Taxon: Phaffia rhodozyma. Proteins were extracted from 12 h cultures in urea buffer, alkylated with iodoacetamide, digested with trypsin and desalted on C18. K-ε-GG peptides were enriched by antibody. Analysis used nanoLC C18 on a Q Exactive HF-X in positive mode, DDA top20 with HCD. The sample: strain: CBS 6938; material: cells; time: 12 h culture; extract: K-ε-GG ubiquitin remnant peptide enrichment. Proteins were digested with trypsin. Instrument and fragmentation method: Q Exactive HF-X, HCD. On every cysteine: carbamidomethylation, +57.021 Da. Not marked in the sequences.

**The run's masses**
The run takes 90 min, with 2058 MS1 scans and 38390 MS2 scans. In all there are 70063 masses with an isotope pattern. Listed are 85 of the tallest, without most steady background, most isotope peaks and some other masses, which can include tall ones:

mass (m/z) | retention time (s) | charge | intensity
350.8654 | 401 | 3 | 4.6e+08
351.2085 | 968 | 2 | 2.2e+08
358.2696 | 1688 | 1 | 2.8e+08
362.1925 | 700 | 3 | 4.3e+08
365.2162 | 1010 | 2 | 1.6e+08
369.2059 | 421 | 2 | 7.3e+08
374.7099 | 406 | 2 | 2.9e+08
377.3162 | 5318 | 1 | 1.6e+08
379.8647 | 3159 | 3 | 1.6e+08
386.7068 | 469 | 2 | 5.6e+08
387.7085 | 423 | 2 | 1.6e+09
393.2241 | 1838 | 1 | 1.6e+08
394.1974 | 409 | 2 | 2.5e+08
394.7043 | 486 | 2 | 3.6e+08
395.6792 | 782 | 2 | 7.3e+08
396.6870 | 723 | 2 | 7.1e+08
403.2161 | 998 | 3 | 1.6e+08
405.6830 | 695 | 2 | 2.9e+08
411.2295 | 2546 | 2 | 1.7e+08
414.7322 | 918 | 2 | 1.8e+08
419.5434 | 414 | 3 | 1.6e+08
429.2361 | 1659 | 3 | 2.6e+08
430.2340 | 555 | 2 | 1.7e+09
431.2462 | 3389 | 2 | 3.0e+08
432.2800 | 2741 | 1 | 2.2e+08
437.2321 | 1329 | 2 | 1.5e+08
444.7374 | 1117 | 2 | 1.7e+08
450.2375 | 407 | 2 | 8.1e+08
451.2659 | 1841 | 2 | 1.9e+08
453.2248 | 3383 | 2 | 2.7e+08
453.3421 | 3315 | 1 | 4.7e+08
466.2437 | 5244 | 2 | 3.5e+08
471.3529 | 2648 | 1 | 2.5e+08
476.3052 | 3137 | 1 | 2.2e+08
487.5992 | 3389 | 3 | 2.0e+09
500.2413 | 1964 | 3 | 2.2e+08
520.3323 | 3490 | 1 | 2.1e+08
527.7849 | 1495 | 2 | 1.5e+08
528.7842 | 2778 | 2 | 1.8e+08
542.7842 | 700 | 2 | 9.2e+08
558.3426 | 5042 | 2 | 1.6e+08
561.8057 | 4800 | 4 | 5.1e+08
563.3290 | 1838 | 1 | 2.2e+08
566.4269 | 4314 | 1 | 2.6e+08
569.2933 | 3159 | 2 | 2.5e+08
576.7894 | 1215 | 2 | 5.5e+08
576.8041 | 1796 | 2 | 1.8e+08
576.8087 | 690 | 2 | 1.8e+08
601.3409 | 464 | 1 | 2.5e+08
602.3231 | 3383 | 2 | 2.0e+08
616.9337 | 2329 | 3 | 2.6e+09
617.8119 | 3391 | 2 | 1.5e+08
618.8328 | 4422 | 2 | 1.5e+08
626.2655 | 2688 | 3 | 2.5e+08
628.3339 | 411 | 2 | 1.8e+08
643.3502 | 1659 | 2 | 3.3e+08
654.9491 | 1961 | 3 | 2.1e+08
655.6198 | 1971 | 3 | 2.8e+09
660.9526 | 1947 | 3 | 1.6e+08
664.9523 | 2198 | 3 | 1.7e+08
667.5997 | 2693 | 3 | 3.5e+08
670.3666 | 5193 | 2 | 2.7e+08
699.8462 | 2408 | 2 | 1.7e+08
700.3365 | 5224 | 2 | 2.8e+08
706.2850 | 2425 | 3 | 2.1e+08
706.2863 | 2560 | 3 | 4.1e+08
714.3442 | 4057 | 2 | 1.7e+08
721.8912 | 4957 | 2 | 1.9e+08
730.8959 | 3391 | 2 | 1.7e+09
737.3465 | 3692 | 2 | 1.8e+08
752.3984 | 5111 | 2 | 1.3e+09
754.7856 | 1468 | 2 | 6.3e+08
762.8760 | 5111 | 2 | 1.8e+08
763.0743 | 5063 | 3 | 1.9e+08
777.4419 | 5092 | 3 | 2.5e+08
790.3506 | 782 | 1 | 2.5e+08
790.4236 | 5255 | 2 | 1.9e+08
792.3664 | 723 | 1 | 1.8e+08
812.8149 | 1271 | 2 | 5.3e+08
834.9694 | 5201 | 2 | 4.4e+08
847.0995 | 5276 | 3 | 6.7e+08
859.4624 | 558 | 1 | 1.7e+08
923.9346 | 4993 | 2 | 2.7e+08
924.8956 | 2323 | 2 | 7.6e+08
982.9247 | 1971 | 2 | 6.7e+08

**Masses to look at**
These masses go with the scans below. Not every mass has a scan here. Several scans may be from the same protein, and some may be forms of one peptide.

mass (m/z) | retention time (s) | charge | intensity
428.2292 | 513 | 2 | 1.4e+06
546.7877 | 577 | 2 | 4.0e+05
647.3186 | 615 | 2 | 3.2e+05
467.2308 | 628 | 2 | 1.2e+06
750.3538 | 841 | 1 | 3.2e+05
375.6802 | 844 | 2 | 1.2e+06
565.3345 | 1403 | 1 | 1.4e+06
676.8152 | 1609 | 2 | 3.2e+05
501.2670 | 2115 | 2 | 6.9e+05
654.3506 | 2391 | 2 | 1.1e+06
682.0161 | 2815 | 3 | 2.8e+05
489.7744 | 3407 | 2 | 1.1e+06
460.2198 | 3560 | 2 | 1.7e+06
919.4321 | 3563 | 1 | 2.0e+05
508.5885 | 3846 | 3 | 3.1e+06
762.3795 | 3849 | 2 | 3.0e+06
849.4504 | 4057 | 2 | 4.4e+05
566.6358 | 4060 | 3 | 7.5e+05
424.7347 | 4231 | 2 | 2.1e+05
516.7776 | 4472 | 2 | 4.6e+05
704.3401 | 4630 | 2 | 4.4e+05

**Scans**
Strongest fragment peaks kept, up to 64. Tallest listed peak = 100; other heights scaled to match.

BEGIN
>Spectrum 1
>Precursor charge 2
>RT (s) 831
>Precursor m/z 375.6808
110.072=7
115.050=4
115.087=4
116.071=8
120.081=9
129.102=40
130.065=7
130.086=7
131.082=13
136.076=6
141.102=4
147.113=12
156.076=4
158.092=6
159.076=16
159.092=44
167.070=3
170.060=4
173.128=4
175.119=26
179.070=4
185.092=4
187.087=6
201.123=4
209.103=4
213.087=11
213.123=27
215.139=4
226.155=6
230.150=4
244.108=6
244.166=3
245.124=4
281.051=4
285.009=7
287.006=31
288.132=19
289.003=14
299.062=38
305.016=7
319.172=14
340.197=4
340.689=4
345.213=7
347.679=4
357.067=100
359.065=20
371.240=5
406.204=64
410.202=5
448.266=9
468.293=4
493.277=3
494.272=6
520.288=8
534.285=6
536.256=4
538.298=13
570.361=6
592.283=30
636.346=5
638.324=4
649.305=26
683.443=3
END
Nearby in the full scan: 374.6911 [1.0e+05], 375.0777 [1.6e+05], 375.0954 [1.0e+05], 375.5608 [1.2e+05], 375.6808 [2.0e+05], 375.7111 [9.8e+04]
Rank 1: TGWSGSR
Probability correct: 99%
Source protein: Uncharacterized protein (A0A0F7SLB4, Phaffia rhodozyma)
Labelled peaks: a2 = 131.08, y1-NH3 = 158.09, b2 = 159.08, imm. W = 159.09, y1 = 175.12, y2-NH3 = 245.12, y5-NH3 2+ = 288.13, y3 = 319.17, y4 = 406.20, y5 = 592.28, y6 = 649.31

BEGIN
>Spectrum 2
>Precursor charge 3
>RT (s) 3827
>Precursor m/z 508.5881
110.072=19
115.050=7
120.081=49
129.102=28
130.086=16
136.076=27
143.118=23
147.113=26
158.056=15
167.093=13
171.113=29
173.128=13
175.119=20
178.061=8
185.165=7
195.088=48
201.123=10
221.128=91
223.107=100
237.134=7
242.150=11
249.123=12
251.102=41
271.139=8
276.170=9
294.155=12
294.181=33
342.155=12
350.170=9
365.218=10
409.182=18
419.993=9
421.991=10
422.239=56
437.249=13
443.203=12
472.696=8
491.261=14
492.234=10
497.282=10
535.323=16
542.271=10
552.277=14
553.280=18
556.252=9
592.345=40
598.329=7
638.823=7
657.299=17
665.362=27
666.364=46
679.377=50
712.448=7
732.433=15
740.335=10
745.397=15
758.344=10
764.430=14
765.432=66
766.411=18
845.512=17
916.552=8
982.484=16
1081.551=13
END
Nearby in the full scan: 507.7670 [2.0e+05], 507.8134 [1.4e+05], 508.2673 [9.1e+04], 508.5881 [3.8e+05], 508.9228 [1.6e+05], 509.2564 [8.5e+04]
Rank 1: TFGHVDTSSGLGAFK
Probability correct: 99%
Source protein: Tyrosine kinases (A0A0F7SIE6, Phaffia rhodozyma)
Labelled peaks: imm. H = 110.07, imm. F = 120.08, y1-H2O = 129.10, y1-NH3 = 130.09, y1 = 147.11, a2 = 221.13, internal LGA = 242.15, b2 = 249.12, y2-H2O = 276.17, internal GHV = 294.16, y2 = 294.18, internal FGH = 342.16, y3 = 365.22, internal GHVD = 409.18, y4 = 422.24, b4 = 443.20, y5 = 535.32, b5 = 542.27, y6 = 592.35, b6 = 657.30, y7 = 679.38, b7-H2O = 740.34, b7 = 758.34, y8 = 766.41, y10 = 982.48, y11 = 1081.55
Probable co-eluting peptide: SYVLDVYR, 2+, precursor 507.77. Ions: y1 = 175.12, b2 = 251.10, b3 = 350.17, y3 = 437.25, y4 = 552.28, y5 = 665.36, y6 = 764.43

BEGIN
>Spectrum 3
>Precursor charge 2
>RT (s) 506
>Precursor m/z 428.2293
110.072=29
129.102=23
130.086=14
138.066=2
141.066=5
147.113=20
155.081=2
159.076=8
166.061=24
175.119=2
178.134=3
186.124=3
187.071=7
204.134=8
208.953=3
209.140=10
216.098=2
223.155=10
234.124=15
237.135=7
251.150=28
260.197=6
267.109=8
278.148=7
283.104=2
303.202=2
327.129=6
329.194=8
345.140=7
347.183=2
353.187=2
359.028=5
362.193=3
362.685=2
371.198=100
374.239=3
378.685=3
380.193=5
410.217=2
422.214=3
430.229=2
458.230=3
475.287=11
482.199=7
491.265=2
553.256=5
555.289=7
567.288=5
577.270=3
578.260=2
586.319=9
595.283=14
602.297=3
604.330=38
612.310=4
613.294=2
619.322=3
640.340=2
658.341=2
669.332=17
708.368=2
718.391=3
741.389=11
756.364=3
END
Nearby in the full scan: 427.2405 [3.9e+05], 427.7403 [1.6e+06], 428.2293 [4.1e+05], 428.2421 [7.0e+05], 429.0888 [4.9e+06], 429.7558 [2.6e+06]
Rank 1: HVQGMVGK
Probability correct: 99%
Source protein: Tyrosine kinases (A0A0F7SIE6, Phaffia rhodozyma)
Labelled peaks: imm. H = 110.07, y1-H2O = 129.10, y1-NH3 = 130.09, y1 = 147.11, y2-H2O = 186.12, y2 = 204.13, a2 = 209.14, b2 = 237.14, y3 = 303.20, b3-H2O = 347.18, b4 = 422.21, y5 = 491.27, b5 = 553.26, y6-NH3 = 602.30, y6 = 619.32, y7 = 718.39

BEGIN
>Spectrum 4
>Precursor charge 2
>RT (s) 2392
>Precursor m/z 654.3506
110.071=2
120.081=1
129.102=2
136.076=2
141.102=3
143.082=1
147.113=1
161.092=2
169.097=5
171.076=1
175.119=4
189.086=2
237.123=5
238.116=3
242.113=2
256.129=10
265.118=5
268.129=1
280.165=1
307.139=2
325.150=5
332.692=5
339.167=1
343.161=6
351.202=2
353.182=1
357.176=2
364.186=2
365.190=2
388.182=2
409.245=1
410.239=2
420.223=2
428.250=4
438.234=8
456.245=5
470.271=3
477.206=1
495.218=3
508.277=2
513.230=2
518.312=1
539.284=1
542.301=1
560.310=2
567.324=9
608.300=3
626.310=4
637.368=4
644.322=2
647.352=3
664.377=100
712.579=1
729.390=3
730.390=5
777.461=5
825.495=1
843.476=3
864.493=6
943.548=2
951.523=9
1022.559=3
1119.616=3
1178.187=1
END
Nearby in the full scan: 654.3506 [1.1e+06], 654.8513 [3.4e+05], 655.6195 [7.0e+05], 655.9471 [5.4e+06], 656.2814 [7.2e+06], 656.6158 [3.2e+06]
Rank 1: TSPASSLPPPPTR
Probability correct: 99%
Source protein: Tyrosine kinases (A0A0F7SIE6, Phaffia rhodozyma)
Labelled peaks: internal PA-CO = 141.10, a2 = 161.09, internal PA = 169.10, b2-H2O = 171.08, y1 = 175.12, b2 = 189.09, internal SPA-H2O = 238.12, internal SPA = 256.13, b3-H2O = 268.13, y6 2+ = 332.69, b4-H2O = 339.17, internal SPAS = 343.16, b4 = 357.18, internal PASSL = 456.25, y4 = 470.27, b6-H2O = 513.23, y11 2+ = 560.31, y5 = 567.32, b7-H2O = 626.31, b7 = 644.32, y6-NH3 = 647.35, y6 = 664.38, y7 = 777.46, y8 = 864.49, y9 = 951.52, y10 = 1022.56, y11 = 1119.62

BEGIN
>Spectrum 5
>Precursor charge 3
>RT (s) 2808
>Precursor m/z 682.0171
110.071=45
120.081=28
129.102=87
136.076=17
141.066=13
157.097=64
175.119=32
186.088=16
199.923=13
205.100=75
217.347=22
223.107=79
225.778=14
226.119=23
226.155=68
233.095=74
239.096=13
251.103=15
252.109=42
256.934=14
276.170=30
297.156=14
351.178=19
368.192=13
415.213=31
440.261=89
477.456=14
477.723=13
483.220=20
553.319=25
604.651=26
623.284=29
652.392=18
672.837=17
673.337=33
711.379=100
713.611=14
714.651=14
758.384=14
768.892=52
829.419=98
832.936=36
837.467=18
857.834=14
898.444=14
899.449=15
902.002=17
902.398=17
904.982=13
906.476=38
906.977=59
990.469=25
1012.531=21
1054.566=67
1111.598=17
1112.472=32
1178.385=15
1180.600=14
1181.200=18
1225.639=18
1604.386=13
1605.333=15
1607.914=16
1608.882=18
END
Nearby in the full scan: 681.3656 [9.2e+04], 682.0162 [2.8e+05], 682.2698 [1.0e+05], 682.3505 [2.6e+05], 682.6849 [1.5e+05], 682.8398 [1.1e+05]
Rank 1: TMFKDPQAAPKPYEPPAR
Probability correct: 90%
Source protein: Tyrosine kinases (A0A0F7SIE6, Phaffia rhodozyma)
Labelled peaks: imm. F = 120.08, imm. Y = 136.08, y1 = 175.12, a2 = 205.10, internal PQ = 226.12, internal PK = 226.16, b2 = 233.10, internal FK = 276.17, internal PQA = 297.16, internal PQAA = 368.19, y7 2+ = 415.21, y4 = 440.26, y16 3+ = 604.65, b5 = 623.28, y13 2+ = 711.38, y14 2+ = 768.89, y7 = 829.42, y15 2+ = 832.94, b8-NH3 = 902.40, y16 2+ = 906.48, y16 2+ 13C = 906.98, b9 = 990.47, y9 = 1054.57

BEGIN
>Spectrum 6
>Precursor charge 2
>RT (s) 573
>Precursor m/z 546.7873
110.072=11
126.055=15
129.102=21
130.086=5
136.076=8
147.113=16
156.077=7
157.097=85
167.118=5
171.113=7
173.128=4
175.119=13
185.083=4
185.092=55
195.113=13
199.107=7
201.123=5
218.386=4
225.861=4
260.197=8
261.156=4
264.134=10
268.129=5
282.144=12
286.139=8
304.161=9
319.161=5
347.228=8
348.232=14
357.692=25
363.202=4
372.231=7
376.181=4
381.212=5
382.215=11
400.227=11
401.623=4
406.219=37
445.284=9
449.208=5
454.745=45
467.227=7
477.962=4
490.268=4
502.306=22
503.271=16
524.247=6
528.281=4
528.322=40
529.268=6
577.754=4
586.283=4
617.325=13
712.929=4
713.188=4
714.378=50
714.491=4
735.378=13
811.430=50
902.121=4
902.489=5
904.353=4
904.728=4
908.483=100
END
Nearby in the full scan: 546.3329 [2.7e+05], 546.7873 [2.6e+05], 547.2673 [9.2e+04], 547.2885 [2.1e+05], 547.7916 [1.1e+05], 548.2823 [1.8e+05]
Rank 1: SPPPPPAQSSK
Probability correct: 90%
Source protein: Tyrosine kinases (A0A0F7SIE6, Phaffia rhodozyma)
Labelled peaks: y1-H2O = 129.10, y1-NH3 = 130.09, y1 = 147.11, a2 = 157.10, internal PP-CO = 167.12, b2 = 185.09, internal PP = 195.11, b3-H2O = 264.13, b3 = 282.14, y7 2+ = 357.69, internal PPPA = 363.20, y8 2+ = 406.22, y9 2+ = 454.75, y10 2+ = 503.27, y6 = 617.33, y7 = 714.38, y8 = 811.43, y9 = 908.48

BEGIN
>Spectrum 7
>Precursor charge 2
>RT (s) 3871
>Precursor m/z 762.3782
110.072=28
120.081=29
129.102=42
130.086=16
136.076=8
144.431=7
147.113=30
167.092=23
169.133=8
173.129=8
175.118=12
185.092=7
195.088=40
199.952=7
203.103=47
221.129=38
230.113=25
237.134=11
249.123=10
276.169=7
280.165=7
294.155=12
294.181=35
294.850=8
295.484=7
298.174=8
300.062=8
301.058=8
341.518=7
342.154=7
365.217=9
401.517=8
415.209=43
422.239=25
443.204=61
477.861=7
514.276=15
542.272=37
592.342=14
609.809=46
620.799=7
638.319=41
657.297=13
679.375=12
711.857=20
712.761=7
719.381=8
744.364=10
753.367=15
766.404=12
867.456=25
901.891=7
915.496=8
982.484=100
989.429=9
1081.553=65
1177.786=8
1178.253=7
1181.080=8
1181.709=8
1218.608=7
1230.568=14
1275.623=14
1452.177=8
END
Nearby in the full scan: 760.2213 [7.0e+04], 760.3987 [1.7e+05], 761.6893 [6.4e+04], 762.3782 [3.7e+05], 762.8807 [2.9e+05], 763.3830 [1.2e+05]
The same neutral mass as scan 2, at another charge. Recurring here: scan 2's y2, y3, y4, y6, y7, y8, y10 and y11.
Rank 1: TFGHVDTSSGLGAFK
Probability correct: 99%
Source protein: Tyrosine kinases (A0A0F7SIE6, Phaffia rhodozyma)
Labelled peaks: imm. H = 110.07, imm. F = 120.08, y1-H2O = 129.10, y1-NH3 = 130.09, y1 = 147.11, internal GH-CO = 167.09, internal GH = 195.09, a2 = 221.13, internal HV = 237.13, b2 = 249.12, y2-H2O = 276.17, internal GHV = 294.16, y2 = 294.18, internal FGH = 342.15, y3 = 365.22, a4 = 415.21, y4 = 422.24, b4 = 443.20, a5 = 514.28, b5 = 542.27, y6 = 592.34, y12 2+ = 609.81, y13 2+ = 638.32, b6 = 657.30, y7 = 679.38, y14 2+ = 711.86, precursor-H2O 2+ = 753.37, y8 = 766.40, y9 = 867.46, y10 = 982.48, b10 = 989.43, y11 = 1081.55, y12 = 1218.61, b13 = 1230.57, y13 = 1275.62

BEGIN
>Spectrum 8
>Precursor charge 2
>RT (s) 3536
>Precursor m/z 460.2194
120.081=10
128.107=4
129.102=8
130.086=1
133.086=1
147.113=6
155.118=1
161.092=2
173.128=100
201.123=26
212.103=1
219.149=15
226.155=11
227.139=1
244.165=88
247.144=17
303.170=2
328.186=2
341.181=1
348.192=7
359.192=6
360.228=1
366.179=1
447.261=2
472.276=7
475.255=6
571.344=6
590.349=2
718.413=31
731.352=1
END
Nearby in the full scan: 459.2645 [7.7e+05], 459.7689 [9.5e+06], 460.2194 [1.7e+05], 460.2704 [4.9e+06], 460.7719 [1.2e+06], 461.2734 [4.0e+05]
Rank 1: TSPDWWK
Probability correct: 90%
Source protein: Tyrosine kinases (A0A0F7SIE6, Phaffia rhodozyma)
Labelled peaks: y1-H2O = 129.10, y1-NH3 = 130.09, y1 = 147.11, a2 = 161.09, y5 2+ = 366.18, y5 = 731.35
Probable co-eluting peptide: TVFVIDPK, 2+, precursor 459.77. Ions: b2 = 201.12, y2 = 244.17, b3 = 348.19, y3 = 359.19, b4 = 447.26, y4 = 472.28, y5 = 571.34, y6 = 718.41

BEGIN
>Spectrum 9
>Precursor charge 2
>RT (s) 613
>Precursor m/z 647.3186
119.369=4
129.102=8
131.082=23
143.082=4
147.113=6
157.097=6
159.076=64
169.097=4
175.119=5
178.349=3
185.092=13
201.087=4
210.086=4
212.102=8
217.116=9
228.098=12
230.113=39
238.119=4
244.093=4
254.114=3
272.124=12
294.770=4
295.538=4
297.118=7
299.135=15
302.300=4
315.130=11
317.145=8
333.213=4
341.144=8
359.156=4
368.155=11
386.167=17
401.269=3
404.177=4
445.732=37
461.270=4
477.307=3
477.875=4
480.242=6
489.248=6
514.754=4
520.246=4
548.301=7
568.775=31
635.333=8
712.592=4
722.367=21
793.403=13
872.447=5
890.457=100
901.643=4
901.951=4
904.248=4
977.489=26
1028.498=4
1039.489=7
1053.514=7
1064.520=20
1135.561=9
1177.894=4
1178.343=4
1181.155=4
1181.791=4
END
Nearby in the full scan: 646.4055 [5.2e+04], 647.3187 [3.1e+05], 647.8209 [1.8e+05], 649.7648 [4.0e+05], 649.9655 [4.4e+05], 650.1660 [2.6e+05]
Rank 1: SAASSPASSSQSVK
Probability correct: 99%
Source protein: Uncharacterized conserved protein (A0A0F7SP82, Phaffia rhodozyma)
Labelled peaks: y1-H2O = 129.10, a2 = 131.08, internal AA = 143.08, y1 = 147.11, internal SP-CO = 157.10, b2 = 159.08, internal PA = 169.10, internal SP = 185.09, b3-H2O = 212.10, b3 = 230.11, internal SSP-H2O = 254.11, internal SSP = 272.12, b4-H2O = 299.14, b4 = 317.15, y3 = 333.21, b5-H2O = 386.17, b5 = 404.18, y9 2+ = 445.73, y4 = 461.27, y10-H2O 2+ = 480.24, y10 2+ = 489.25, y5 = 548.30, y6 = 635.33, y7 = 722.37, y8 = 793.40, y9-H2O = 872.45, y9 = 890.46, y10 = 977.49, y11 = 1064.52, y12 = 1135.56

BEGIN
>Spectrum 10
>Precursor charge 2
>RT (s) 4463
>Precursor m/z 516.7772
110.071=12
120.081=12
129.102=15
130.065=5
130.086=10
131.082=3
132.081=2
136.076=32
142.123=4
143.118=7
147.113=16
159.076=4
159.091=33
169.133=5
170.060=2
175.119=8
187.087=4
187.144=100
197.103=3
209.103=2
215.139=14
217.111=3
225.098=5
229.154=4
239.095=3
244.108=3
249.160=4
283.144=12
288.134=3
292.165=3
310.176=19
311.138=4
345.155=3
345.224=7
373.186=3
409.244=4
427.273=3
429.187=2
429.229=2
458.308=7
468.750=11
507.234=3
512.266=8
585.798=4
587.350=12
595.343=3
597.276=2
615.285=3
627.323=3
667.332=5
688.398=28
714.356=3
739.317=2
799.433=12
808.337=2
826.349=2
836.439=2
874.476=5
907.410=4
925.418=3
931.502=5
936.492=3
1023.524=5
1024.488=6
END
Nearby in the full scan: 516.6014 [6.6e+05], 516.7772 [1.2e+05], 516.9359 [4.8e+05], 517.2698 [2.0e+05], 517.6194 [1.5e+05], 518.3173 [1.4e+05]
Rank 1: TGWTELGLR
Probability correct: 99%
Source protein: Uncharacterized protein (A0A0F7SNR5, Phaffia rhodozyma)
Labelled peaks: a2 = 131.08, b2 = 159.08, imm. W = 159.09, y1 = 175.12, b3 = 345.16, y3 = 345.22, y7-NH3 2+ = 429.23, y4 = 458.31, y5 = 587.35, y6 = 688.40, y7 = 874.48, y8 = 931.50
Probable co-eluting peptide: TLYFSHGFSVVYK, 3+, precursor 516.60. Ions: y1 = 147.11, b2 = 215.14, y2 = 310.18, y3 = 409.24, y5 = 595.34, y7 = 799.43, y8 = 936.49, y9 = 1023.52

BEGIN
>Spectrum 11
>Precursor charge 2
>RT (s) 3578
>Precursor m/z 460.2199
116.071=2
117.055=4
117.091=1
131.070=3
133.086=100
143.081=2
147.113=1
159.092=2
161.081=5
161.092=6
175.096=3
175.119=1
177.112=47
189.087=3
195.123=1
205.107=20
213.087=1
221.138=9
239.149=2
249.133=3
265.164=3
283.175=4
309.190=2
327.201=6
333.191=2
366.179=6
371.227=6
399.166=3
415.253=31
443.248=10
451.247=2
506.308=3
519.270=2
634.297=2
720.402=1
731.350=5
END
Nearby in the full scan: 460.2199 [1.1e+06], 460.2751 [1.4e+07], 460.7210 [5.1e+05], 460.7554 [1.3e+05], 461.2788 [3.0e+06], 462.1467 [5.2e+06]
Same precursor as scan 8. Recurring here: that scan's y1, y5 and y5 2+.
Rank 1: TSPDWWK
Probability correct: 90%
Source protein: Tyrosine kinases (A0A0F7SIE6, Phaffia rhodozyma)
Labelled peaks: y1 = 147.11, imm. W = 159.09, a2 = 161.09, b2 = 189.09, y2 = 333.19, y5 2+ = 366.18, y3 = 519.27, y4 = 634.30, y5 = 731.35

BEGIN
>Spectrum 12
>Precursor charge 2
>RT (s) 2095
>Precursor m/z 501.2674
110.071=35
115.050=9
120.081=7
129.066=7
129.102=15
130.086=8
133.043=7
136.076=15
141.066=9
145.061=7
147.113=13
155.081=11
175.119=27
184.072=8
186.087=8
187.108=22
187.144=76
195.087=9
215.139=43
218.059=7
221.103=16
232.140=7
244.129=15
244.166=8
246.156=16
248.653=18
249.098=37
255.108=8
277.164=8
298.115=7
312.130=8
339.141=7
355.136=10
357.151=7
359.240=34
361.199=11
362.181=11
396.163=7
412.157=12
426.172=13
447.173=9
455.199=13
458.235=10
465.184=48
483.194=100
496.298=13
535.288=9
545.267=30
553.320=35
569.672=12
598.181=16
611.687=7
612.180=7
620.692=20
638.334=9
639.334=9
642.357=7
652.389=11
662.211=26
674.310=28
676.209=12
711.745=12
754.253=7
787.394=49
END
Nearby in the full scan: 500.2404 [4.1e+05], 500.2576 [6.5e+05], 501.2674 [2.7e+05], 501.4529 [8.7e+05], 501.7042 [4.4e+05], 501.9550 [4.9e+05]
Rank 1: TLLESPEGR
Probability correct: 99%
Source protein: Predicted DEAD-box-containing helicase (A0A0F7SW57, Phaffia rhodozyma)
Labelled peaks: y1 = 175.12, a2 = 187.14, b2 = 215.14, y2 = 232.14, y4 = 458.24, y5 = 545.27, y6 = 674.31, y7 = 787.39

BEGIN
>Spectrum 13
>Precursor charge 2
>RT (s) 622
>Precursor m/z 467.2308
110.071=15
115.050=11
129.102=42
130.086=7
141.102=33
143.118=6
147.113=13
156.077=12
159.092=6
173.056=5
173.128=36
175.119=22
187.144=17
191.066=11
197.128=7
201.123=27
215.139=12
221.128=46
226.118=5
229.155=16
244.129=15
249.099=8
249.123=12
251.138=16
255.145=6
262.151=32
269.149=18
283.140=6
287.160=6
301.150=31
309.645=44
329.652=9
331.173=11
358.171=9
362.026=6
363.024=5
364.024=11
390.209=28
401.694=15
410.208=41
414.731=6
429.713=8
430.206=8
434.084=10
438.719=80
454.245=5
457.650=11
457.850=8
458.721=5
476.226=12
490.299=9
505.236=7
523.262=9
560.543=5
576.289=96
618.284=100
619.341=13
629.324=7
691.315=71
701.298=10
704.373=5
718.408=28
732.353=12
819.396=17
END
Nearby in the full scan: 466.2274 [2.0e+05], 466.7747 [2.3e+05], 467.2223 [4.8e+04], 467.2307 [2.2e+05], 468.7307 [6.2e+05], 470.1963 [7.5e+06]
Rank 1: unknown

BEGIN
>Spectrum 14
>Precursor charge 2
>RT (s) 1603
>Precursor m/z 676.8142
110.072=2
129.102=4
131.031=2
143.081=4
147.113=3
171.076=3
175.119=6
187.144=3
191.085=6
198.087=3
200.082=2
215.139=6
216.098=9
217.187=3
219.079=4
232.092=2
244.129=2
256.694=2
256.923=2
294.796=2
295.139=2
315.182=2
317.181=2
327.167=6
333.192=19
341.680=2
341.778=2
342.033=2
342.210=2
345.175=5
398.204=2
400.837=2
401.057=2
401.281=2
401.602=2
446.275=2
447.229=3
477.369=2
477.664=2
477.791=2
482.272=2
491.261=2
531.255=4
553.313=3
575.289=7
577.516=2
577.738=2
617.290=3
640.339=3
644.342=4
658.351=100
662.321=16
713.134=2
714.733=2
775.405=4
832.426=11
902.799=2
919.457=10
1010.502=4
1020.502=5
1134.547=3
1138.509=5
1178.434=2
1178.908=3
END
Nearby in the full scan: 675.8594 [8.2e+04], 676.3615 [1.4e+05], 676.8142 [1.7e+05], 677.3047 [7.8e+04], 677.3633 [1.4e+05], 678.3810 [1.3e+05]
Rank 1: SMNTSGISGAGAGSR
Probability correct: 99%
Source protein: Uncharacterized protein (A0A0F7SLB4, Phaffia rhodozyma)
Labelled peaks: y1 = 175.12, a2 = 191.09, internal SGA-H2O = 198.09, internal SGA = 216.10, b2 = 219.08, internal SGIS = 345.18, y5 = 447.23, y7 = 575.29, y8 = 662.32, y9 = 775.41, y10 = 832.43, y11 = 919.46, y12 = 1020.50, y13 = 1134.55

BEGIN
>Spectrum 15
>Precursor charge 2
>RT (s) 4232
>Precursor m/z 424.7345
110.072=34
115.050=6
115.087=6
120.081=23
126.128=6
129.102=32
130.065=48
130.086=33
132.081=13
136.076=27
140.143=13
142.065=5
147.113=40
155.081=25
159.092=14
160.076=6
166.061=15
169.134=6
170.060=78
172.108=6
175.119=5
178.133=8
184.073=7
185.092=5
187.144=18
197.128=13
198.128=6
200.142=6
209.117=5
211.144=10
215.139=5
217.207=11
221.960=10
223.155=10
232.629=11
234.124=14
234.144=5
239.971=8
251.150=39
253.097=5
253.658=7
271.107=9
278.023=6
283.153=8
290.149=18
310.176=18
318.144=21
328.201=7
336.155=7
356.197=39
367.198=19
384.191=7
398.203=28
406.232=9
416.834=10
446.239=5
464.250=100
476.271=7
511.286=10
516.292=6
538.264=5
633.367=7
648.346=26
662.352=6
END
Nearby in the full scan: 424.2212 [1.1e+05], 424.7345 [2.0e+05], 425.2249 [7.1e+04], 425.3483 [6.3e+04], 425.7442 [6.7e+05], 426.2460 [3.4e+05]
Rank 1: unknown

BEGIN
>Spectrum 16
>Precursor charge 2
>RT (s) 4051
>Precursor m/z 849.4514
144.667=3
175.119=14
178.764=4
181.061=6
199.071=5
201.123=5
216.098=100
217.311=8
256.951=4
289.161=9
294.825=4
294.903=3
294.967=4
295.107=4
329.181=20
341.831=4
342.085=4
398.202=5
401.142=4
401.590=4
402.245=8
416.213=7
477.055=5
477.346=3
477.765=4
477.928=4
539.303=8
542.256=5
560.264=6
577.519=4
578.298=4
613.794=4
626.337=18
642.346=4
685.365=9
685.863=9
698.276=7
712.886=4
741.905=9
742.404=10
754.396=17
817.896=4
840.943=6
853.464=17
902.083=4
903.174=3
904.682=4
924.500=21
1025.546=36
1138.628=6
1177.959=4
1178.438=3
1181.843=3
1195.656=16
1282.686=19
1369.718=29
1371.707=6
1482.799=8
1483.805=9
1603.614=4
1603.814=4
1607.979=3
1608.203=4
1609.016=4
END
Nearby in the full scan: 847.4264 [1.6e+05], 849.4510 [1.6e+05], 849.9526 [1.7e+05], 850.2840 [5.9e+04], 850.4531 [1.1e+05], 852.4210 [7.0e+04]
Rank 1: SQISSGLTAVQSHLNR
Probability correct: 99%
Source protein: Tyrosine kinases (A0A0F7SIE6, Phaffia rhodozyma)
Labelled peaks: y1 = 175.12, b2-NH3 = 199.07, internal IS = 201.12, b2 = 216.10, y2 = 289.16, b3 = 329.18, b4-H2O = 398.20, y3 = 402.25, b4 = 416.21, y4 = 539.30, b6-H2O = 542.26, b6 = 560.26, y5 = 626.34, y13 2+ = 685.37, y13 2+ 13C = 685.86, y14 2+ = 741.91, y14 2+ 13C = 742.40, y6 = 754.40, precursor-NH3 2+ = 840.94, y7 = 853.46, y8 = 924.50, y9 = 1025.55, y10 = 1138.63, y11 = 1195.66, y12 = 1282.69, y13 = 1369.72, y14 = 1482.80, y14 13C = 1483.81

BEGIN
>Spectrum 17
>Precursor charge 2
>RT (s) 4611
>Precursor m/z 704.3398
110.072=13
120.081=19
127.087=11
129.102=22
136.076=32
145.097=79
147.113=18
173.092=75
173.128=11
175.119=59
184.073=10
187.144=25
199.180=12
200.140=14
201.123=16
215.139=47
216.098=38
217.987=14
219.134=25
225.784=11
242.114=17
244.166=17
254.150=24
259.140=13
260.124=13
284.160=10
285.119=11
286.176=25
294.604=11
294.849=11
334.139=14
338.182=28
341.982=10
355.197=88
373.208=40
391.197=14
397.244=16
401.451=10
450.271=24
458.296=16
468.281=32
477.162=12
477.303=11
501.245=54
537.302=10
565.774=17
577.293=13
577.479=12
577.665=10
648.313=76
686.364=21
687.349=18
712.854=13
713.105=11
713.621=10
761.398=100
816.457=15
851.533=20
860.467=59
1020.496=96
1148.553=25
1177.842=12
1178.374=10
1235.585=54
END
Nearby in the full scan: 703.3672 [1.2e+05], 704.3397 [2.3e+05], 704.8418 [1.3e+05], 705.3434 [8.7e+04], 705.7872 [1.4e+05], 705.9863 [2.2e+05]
Rank 1: TASQCVLFYYR
Probability correct: 99%
Source protein: Nuclear receptor coregulator SMRT/SMRTER, contains Myb-like domains (A0A0F7SSK7, Phaffia rhodozyma)
Labelled peaks: imm. F = 120.08, imm. Y = 136.08, a2 = 145.10, b2 = 173.09, y1 = 175.12, internal SQ = 216.10, b3-H2O = 242.11, b3 = 260.12, y2 = 338.18, y3 = 501.25, y4 = 648.31, y5 = 761.40, y6 = 860.47, y7 = 1020.50, y8 = 1148.55, y9 = 1235.59

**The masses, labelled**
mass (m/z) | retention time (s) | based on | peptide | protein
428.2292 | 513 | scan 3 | HVQGMVGK | Tyrosine kinases (A0A0F7SIE6)
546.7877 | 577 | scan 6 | SPPPPPAQSSK | Tyrosine kinases (A0A0F7SIE6)
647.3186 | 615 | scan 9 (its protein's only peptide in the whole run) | SAASSPASSSQSVK | Uncharacterized conserved protein (A0A0F7SP82) (rests on one peptide)
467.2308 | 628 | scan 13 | unassigned | -
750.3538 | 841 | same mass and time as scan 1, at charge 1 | TGWSGSR | Uncharacterized protein (A0A0F7SLB4)
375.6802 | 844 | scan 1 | TGWSGSR | Uncharacterized protein (A0A0F7SLB4)
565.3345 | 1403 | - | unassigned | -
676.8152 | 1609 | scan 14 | SMNTSGISGAGAGSR | Uncharacterized protein (A0A0F7SLB4)
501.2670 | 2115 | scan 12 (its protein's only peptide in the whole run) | TLLESPEGR | Predicted DEAD-box-containing helicase (A0A0F7SW57) (rests on one peptide)
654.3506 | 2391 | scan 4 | TSPASSLPPPPTR | Tyrosine kinases (A0A0F7SIE6)
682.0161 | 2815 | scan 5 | TMFKDPQAAPKPYEPPAR | Tyrosine kinases (A0A0F7SIE6)
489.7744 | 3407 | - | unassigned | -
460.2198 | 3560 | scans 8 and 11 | TSPDWWK | Tyrosine kinases (A0A0F7SIE6)
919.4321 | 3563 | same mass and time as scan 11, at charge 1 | TSPDWWK | Tyrosine kinases (A0A0F7SIE6)
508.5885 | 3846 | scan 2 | TFGHVDTSSGLGAFK | Tyrosine kinases (A0A0F7SIE6)
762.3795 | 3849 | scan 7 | TFGHVDTSSGLGAFK | Tyrosine kinases (A0A0F7SIE6)
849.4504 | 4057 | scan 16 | SQISSGLTAVQSHLNR | Tyrosine kinases (A0A0F7SIE6)
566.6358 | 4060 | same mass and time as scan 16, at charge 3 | SQISSGLTAVQSHLNR | Tyrosine kinases (A0A0F7SIE6)
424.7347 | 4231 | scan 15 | unassigned | -
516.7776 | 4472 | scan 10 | TGWTELGLR | Uncharacterized protein (A0A0F7SNR5)
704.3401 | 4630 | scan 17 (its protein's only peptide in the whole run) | TASQCVLFYYR | Nuclear receptor coregulator SMRT/SMRTER, contains Myb-like domains (A0A0F7SSK7) (rests on one peptide)

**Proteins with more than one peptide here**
- Scans 1 and 14: 2 peptides of Uncharacterized protein (A0A0F7SLB4, Phaffia rhodozyma). These scans cover residues 94-115 of its 276 residues.
- Scans 2, 3, 4, 5, 6, 7, 8, 11 and 16: 7 peptides of Tyrosine kinases (A0A0F7SIE6, Phaffia rhodozyma). These scans cover residues 47-62, 94-101, 119-129, 143-188 and 240-246 of its 266 residues.